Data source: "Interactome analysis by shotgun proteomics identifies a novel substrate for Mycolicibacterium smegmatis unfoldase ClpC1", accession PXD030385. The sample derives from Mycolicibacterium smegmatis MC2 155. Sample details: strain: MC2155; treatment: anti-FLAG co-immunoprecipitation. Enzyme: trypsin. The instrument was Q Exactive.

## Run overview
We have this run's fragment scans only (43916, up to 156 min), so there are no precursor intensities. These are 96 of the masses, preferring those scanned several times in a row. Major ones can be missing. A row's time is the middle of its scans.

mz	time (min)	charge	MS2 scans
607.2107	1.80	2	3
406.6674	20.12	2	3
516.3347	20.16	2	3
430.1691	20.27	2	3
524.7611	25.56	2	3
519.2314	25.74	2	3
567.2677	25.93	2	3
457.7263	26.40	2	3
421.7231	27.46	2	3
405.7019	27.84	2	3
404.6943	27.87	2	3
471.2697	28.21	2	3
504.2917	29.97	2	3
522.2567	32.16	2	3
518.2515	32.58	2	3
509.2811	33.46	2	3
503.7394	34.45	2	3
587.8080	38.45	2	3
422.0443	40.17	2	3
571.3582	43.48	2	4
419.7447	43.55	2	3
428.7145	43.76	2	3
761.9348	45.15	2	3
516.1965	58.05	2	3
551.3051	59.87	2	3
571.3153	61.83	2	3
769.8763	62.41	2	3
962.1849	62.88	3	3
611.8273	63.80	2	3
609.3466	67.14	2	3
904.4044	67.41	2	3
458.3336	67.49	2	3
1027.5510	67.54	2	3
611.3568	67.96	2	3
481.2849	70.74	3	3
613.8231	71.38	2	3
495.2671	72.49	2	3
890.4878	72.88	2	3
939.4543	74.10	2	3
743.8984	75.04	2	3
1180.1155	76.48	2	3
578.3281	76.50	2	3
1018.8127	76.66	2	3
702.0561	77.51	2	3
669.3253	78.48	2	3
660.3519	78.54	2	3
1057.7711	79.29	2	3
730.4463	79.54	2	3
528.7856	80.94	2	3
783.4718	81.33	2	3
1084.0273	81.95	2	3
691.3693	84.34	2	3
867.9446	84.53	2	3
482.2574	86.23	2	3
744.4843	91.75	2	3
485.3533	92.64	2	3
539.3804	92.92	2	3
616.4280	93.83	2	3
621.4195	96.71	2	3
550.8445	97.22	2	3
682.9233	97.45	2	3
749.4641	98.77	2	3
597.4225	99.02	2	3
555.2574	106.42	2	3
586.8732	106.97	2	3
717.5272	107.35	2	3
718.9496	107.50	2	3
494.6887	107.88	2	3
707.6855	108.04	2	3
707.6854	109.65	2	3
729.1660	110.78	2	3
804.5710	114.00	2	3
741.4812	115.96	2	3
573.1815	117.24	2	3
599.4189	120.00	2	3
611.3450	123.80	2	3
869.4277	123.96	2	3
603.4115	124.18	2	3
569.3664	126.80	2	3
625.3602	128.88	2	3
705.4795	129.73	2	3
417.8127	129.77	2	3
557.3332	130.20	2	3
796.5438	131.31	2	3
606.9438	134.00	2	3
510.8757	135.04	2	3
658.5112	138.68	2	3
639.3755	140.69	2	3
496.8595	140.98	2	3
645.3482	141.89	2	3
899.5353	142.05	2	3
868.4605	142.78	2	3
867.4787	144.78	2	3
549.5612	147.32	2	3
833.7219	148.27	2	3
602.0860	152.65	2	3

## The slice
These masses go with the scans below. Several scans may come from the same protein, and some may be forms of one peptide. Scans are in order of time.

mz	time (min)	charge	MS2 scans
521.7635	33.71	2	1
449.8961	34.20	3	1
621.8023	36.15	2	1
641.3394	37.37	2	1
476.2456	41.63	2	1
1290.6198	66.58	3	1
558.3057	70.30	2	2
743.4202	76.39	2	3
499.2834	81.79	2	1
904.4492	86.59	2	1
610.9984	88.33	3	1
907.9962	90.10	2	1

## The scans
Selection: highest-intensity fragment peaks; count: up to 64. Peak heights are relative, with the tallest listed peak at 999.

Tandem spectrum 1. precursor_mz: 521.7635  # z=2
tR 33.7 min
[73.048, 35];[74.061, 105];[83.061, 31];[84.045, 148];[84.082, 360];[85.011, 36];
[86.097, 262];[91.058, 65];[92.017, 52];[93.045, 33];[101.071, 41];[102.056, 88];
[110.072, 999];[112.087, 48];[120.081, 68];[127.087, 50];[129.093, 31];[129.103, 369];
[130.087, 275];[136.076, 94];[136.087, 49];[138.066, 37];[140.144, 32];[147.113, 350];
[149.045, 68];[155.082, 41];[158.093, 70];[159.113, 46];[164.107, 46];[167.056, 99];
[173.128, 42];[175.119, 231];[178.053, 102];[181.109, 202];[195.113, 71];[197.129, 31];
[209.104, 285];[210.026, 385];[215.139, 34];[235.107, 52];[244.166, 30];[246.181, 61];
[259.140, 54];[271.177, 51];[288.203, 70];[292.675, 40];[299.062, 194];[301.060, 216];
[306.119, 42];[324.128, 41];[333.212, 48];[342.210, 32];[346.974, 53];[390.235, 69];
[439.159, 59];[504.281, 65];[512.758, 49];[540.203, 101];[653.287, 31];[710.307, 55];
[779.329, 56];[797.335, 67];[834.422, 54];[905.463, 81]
Ranked matches:
1. HADDTLGSVK 99%
Peak labels: Imm-T at 74.061, Imm-K-NH3 at 84.082, Imm-L/I at 86.097, Imm-H at 110.072, y1-H2O at 129.103, y1-NH3 at 130.087, y1 at 147.113, a2 at 181.109, int. TL-H2O at 197.129, b2 at 209.104, int. TL at 215.139, y2 at 246.181, b3-H2O at 306.119, b3 at 324.128, y3 at 333.212, y4 at 390.235, b4 at 439.159, precursor-H2O²⁺ at 512.758, b5 at 540.203, b6 at 653.287, b7 at 710.307, b8-H2O at 779.329, b8 at 797.335, y8 at 834.422, y9 at 905.463

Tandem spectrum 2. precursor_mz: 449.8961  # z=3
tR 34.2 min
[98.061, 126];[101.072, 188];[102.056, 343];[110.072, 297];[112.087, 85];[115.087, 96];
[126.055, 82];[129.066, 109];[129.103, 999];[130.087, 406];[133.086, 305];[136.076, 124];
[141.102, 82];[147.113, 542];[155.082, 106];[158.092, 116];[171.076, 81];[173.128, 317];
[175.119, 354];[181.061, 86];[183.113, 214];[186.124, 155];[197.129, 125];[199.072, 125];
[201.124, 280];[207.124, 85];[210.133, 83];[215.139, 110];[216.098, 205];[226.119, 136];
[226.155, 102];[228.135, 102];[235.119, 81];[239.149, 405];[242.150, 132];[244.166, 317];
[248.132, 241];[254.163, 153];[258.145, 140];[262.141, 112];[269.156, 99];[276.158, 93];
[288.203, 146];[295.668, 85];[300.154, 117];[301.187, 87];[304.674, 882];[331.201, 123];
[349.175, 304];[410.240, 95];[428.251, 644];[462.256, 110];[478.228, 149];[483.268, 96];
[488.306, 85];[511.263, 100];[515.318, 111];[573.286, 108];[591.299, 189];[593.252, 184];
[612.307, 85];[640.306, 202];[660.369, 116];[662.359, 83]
Ranked matches:
1. LNTNENPHPPSK 90%
Peak labels: Imm-E at 102.056, Imm-H at 110.072, y1-H2O at 129.103, y1-NH3 at 130.087, y1 at 147.113, b2 at 228.135, a3 at 301.187, y3 at 331.201, y4-H2O at 410.240, y4 at 428.251, y6 at 662.359

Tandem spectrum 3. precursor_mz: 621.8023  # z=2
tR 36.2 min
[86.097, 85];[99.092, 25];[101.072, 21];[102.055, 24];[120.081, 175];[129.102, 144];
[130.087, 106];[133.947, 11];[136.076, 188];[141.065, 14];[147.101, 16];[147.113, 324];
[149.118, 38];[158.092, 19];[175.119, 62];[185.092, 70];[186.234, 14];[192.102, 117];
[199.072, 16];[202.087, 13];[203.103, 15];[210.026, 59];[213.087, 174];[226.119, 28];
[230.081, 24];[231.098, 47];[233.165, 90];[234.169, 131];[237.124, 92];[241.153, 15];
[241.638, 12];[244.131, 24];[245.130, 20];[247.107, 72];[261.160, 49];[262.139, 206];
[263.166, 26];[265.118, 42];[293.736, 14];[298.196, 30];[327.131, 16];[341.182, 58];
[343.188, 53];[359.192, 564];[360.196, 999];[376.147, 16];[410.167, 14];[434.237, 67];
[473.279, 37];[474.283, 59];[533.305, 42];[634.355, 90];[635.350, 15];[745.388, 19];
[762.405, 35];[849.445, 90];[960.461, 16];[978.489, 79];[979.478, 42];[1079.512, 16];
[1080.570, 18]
Ranked matches:
1. YTESQTVATSR 99%
Peak labels: Imm-Q at 101.072, Imm-E at 102.055, Imm-Y at 136.076, y1-NH3 at 158.092, y1 at 175.119, a2 at 237.124, b2-H2O at 247.107, b2 at 265.118, b3-H2O at 376.147, y4 at 434.237, y5 at 533.305, y6 at 634.355, y7-NH3 at 745.388, y7 at 762.405, y8 at 849.445, y9 at 978.489

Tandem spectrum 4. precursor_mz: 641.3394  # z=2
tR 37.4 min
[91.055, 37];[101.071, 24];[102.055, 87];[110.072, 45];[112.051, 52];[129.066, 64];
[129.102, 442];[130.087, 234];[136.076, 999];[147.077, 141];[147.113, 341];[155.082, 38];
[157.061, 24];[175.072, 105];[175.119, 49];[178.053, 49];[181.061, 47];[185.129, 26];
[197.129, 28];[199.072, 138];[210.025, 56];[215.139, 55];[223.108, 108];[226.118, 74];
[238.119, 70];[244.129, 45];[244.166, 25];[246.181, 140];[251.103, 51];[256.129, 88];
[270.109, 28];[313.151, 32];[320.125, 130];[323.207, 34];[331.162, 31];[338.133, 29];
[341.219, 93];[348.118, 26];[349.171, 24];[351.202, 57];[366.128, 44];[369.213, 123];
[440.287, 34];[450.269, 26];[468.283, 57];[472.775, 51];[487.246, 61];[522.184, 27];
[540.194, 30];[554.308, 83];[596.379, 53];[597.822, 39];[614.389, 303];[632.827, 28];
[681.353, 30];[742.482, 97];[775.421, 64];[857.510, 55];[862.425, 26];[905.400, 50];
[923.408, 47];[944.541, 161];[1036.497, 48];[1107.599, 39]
Ranked matches:
1. SSYSDKPGTIVK 99%
Peak labels: y1-H2O at 129.102, y1-NH3 at 130.087, Imm-Y at 136.076, a2 at 147.077, y1 at 147.113, int. PG at 155.082, b2-H2O at 157.061, b2 at 175.072, int. TI-H2O at 197.129, int. TI at 215.139, int. SY-CO at 223.108, int. PGT-H2O at 238.119, int. DK at 244.129, y2 at 246.181, int. SY at 251.103, int. PGT at 256.129, int. SDK-H2O at 313.151, b3-H2O at 320.125, int. SDK at 331.162, b3 at 338.133, int. YSD-H2O at 348.118, int. YSD at 366.128, int. PGTI at 369.213, int. PGTIV at 468.283, y9²⁺ at 472.775, b5-H2O at 522.184, b5 at 540.194, y10²⁺ at 554.308, y6-H2O at 596.379, y11²⁺ at 597.822, y6 at 614.389, precursor-NH3²⁺ at 632.827, y7 at 742.482, y8 at 857.510, b9-H2O at 905.400, b9 at 923.408, y9 at 944.541, b10 at 1036.497, y10 at 1107.599

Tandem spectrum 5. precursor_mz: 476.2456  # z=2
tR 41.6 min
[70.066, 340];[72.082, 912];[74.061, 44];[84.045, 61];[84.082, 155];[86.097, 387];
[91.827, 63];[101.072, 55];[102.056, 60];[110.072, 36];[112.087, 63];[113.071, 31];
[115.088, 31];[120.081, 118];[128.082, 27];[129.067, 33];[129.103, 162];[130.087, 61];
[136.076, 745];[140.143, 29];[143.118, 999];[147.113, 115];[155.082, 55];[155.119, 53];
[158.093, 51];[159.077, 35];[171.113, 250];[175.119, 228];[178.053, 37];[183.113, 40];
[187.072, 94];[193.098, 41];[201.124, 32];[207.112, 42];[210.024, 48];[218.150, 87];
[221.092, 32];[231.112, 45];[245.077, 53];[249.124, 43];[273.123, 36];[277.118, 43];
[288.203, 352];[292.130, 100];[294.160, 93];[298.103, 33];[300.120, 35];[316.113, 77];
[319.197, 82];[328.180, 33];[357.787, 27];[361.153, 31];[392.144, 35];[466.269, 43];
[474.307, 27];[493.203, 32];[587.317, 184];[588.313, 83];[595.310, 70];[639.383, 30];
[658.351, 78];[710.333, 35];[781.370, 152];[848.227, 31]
Ranked matches:
1. AVADEFTAK 99%
Peak labels: Imm-V at 72.082, Imm-T at 74.061, Imm-E-H2O at 84.045, Imm-K-NH3 at 84.082, Imm-E at 102.056, Imm-F at 120.081, y1-H2O at 129.103, y1-NH3 at 130.087, a2 at 143.118, y1 at 147.113, b2 at 171.113, y2-NH3 at 201.124, y2 at 218.150, int. ADE-H2O at 298.103, int. ADE at 316.113, y3 at 319.197, int. DEF at 392.144, y4 at 466.269, y5 at 595.310, y6 at 710.333, y7 at 781.370

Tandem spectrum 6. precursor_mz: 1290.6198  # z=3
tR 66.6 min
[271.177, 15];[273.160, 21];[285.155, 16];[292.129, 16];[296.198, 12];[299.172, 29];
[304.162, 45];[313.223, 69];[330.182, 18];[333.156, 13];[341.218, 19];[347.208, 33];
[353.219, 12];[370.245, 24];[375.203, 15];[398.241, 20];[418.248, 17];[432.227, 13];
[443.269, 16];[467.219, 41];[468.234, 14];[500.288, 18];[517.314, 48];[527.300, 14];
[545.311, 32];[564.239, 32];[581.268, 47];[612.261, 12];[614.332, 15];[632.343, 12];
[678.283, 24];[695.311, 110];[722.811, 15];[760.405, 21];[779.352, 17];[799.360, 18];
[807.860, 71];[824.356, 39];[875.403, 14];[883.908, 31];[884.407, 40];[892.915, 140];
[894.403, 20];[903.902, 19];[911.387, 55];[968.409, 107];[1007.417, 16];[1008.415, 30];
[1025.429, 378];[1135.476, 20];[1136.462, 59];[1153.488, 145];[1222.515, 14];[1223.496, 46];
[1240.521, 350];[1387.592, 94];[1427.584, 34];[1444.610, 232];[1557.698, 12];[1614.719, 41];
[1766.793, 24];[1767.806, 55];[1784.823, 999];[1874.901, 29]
Ranked matches:
1. NETFGPVVSIYPVESVAEAIEKANDTEYGLNASVWA 55%
2. another sequence or form 45%
Peak labels: y3 at 375.203, y7 at 760.405, y16-H2O²⁺ at 875.403, y16²⁺ at 884.407, y16 at 1767.806

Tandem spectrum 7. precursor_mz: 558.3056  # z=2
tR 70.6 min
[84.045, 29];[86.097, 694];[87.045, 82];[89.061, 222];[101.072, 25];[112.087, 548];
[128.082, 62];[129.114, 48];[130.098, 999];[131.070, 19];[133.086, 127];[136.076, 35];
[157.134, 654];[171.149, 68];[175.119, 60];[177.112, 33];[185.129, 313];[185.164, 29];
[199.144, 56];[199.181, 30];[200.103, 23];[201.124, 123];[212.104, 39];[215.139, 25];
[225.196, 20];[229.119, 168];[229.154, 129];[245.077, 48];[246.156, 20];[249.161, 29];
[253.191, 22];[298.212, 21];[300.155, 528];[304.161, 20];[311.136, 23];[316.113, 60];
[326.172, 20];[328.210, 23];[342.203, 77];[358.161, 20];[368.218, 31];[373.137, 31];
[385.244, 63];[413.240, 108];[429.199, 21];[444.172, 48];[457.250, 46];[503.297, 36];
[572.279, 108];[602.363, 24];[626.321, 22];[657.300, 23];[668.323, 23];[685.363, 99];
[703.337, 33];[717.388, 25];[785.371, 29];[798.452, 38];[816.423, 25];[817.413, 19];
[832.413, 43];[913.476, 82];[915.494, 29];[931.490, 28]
Ranked matches:
1. ALVDDVAASVR 60%
2. another sequence or form 40%
Peak labels: Imm-L/I at 86.097, Imm-R-NH3 at 112.087, Imm-R at 129.114, a2 at 157.134, y1 at 175.119, b2 at 185.129, int. VDDV at 429.199, y5 at 503.297, y6 at 602.363, y7 at 717.388, y8 at 832.413, y9-H2O at 913.476, y9 at 931.490

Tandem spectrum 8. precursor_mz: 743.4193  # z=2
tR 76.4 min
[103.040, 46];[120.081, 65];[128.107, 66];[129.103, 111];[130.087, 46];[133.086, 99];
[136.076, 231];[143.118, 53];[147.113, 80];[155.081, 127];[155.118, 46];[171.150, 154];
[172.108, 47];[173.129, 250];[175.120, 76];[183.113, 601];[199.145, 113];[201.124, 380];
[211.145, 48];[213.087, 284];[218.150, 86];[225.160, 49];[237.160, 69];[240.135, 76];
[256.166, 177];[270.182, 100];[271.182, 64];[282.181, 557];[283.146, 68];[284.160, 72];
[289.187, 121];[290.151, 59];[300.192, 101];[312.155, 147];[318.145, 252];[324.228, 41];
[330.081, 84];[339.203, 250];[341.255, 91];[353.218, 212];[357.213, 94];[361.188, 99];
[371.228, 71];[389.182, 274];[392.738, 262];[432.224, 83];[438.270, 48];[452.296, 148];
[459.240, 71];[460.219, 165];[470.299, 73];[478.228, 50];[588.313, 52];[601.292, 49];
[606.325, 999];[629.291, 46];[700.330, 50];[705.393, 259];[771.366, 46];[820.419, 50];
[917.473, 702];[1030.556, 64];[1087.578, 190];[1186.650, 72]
Ranked matches:
1. VTVVGLPDVPGYAAK 99%
Peak labels: y1-H2O at 129.103, y1-NH3 at 130.087, Imm-Y at 136.076, y1 at 147.113, int. PG at 155.081, int. VV-CO at 171.150, a2 at 173.129, b2-H2O at 183.113, int. VV at 199.145, b2 at 201.124, int. LP at 211.145, int. PD at 213.087, y2 at 218.150, int. VVG at 256.166, int. VGL at 270.182, b3-H2O at 282.181, y3 at 289.187, b3 at 300.192, int. PDV at 312.155, int. PGY at 318.145, int. TVVG at 357.213, int. PGYA at 389.182, b5-H2O at 438.270, y9²⁺ at 459.240, int. PGYAA at 460.219, y6 at 606.325, int. PDVPGY at 629.291, y7 at 705.393, y8 at 820.419, y9 at 917.473, y10 at 1030.556, y11 at 1087.578, y12 at 1186.650

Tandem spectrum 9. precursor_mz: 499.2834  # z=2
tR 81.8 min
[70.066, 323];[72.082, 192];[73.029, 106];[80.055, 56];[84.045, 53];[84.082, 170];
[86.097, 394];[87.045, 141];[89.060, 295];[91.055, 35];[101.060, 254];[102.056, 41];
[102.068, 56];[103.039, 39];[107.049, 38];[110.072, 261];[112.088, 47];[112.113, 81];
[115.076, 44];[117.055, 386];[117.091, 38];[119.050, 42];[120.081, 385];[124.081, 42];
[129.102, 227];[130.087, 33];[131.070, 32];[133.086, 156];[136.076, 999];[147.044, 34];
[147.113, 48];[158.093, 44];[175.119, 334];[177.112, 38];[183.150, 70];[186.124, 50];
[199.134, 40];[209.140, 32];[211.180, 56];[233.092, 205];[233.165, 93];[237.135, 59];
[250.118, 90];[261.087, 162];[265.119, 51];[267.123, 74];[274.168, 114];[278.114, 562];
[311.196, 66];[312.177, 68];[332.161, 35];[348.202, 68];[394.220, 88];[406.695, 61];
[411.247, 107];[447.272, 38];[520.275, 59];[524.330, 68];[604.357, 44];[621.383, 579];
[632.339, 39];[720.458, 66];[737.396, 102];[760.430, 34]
Ranked matches:
1. YNVPIHVR 99%
Peak labels: Imm-P at 70.066, Imm-V at 72.082, Imm-L/I at 86.097, Imm-H at 110.072, Imm-R-NH3 at 112.088, Imm-Y at 136.076, y1-NH3 at 158.093, y1 at 175.119, int. HV-CO at 209.140, int. HV at 237.135, a2 at 250.118, b2-NH3 at 261.087, b2 at 278.114, y5²⁺ at 311.196, int. PIH at 348.202, y3-NH3 at 394.220, y3 at 411.247, int. VPIH at 447.272, y4 at 524.330, y5-NH3 at 604.357, y5 at 621.383, y6 at 720.458

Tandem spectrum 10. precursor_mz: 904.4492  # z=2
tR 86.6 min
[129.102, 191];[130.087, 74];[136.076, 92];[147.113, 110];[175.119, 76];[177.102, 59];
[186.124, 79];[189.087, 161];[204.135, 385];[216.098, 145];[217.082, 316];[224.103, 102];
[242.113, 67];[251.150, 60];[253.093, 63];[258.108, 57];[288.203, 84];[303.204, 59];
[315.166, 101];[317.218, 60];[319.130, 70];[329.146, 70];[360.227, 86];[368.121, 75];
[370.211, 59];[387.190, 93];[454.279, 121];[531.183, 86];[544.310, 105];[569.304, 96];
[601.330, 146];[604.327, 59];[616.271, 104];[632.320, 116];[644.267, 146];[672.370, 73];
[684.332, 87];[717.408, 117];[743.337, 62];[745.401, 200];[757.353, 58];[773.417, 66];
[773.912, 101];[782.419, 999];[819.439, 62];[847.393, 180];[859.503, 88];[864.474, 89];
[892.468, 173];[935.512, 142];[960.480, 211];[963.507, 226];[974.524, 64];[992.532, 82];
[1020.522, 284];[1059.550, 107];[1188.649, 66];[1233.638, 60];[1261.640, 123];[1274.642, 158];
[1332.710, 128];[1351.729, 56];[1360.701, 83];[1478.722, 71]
Ranked matches:
1. SEIGFSQVLYDDHIGK 99%
Peak labels: y1-H2O at 129.102, y1-NH3 at 130.087, Imm-Y at 136.076, y1 at 147.113, y2-H2O at 186.124, a2 at 189.087, y2 at 204.135, b2 at 217.082, int. SQV at 315.166, y3 at 317.218, int. DDH at 368.121, b4 at 387.190, y4 at 454.279, int. YDDH at 531.183, y5 at 569.304, y6 at 684.332, y7 at 847.393, y8 at 960.480, y9 at 1059.550, y11 at 1274.642, y13 at 1478.722

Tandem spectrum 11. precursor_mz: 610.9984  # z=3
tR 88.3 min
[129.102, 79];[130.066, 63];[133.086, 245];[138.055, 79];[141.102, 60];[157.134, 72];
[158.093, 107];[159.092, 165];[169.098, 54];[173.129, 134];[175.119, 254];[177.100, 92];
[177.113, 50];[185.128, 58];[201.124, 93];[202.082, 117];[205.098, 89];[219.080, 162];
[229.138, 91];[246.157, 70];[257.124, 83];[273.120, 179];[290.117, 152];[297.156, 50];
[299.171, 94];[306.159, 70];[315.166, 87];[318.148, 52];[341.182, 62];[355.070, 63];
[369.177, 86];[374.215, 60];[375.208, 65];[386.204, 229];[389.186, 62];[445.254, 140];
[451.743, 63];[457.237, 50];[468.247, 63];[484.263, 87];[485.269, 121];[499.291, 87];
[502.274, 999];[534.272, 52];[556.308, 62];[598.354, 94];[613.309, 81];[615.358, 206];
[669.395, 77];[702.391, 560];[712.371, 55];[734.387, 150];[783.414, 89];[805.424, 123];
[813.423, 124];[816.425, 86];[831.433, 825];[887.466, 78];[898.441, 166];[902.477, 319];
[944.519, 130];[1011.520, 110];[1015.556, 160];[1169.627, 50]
Ranked matches:
1. ISNALVAM(+15.99)AIESLGAQAR 99%
Peak labels: int. AL-CO at 157.134, y1-NH3 at 158.093, a2 at 173.129, y1 at 175.119, int. AL at 185.128, b2 at 201.124, int. SN at 202.082, int. AM(+15.99) at 219.080, y2 at 246.157, int. GAQ at 257.124, int. SNA at 273.120, int. AM(+15.99)A at 290.117, b3-H2O at 297.156, int. NAL at 299.171, b3 at 315.166, int. VAM(+15.99) at 318.148, b4-NH3 at 369.177, y3 at 374.215, b4 at 386.204, int. VAM(+15.99)A at 389.186, y4 at 445.254, b5 at 499.291, y5 at 502.274, b6 at 598.354, y6 at 615.358, b7 at 669.395, y7 at 702.391, y8-H2O at 813.423, b8 at 816.425, y8 at 831.433, b9 at 887.466, y9 at 944.519, y10 at 1015.556, y12-CH4SO at 1169.627
Likely co-fragmented peptide: WSTESNLIDAVEHTAR [z=3] - y4 at 484.263, y5 at 613.309, y6 at 712.371, y7 at 783.414, y8 at 898.441, y9 at 1011.520

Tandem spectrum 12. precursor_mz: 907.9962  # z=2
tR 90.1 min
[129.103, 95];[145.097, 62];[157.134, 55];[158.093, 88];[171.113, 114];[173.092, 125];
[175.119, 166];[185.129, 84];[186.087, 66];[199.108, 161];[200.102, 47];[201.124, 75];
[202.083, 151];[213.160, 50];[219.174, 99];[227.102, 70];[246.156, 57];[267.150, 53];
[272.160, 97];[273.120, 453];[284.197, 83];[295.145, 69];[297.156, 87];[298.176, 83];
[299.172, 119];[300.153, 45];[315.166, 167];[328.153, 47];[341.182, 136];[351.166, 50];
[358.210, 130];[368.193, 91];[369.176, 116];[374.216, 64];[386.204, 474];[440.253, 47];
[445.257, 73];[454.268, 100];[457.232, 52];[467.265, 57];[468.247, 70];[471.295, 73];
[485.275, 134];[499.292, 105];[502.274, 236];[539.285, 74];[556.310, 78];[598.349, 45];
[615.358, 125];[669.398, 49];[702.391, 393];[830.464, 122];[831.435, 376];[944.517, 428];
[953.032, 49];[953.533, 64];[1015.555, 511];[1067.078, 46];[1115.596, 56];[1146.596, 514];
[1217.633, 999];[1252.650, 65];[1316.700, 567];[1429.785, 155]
Relative to scan 11, the neutral mass is about 16.00 Da lighter. Shared peaks include that scan's y3, y4, y5, y6, y7, y8, y9 and y10.
Ranked matches:
1. ISNALVAMAIESLGAQAR 99%
Peak labels: int. AL-CO at 157.134, y1-NH3 at 158.093, int. VA at 171.113, y1 at 175.119, int. AL at 185.129, int. NA at 186.087, int. AQ at 200.102, b2 at 201.124, int. SN at 202.083, int. LV at 213.160, y2 at 246.156, int. SNA at 273.120, int. ALV at 284.197, b3-H2O at 297.156, int. NAL at 299.172, b3 at 315.166, a4 at 358.210, b4-H2O at 368.193, b4-NH3 at 369.176, y3 at 374.216, b4 at 386.204, y4 at 445.257, a5 at 471.295, b5 at 499.292, y5 at 502.274, y6 at 615.358, b7 at 669.398, y7 at 702.391, y8 at 831.435, y9 at 944.517, y10 at 1015.555, y11 at 1146.596, y12 at 1217.633, y13 at 1316.700, y14 at 1429.785

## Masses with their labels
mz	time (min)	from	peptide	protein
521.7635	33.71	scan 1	HADDTLGSVK	hisC
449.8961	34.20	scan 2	LNTNENPHPPSK	hisC
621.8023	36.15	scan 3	YTESQTVATSR	gabD2
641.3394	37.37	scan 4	SSYSDKPGTIVK	ask
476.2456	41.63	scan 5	AVADEFTAK	gabD2
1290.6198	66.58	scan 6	NETFGPVVSIYPVESVAEAIEKANDTEYGLNASVWA (uncertain)	gabD2, if the peptide is right
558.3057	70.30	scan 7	ALVDDVAASVR (uncertain)	hisC, if the peptide is right
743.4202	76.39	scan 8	VTVVGLPDVPGYAAK	ask
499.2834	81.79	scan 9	YNVPIHVR	ask
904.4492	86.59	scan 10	SEIGFSQVLYDDHIGK	ask
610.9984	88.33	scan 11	ISNALVAM(+15.99)AIESLGAQAR	ask
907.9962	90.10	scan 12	ISNALVAMAIESLGAQAR	ask

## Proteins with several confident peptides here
- Scans 1 and 2: 2 peptides of Histidinol-phosphate aminotransferase (hisC, A0QX82). These scans cover residues 34-45 and 276-285 of its 379 residues. Scan 7 may belong here too.
- Scans 3 and 5: 2 peptides of Putative succinate-semialdehyde dehydrogenase [NADP(+)] (gabD2, A0R4Q0). These scans cover residues 299-307 and 475-485 of its 517 residues. Scan 6 may belong here too.
- Scans 4, 8, 9, 10, 11 and 12: 5 peptides of Aspartokinase (ask, I7GFK4). These scans cover residues 76-93, 223-242, 267-281 and 331-346 of its 421 residues.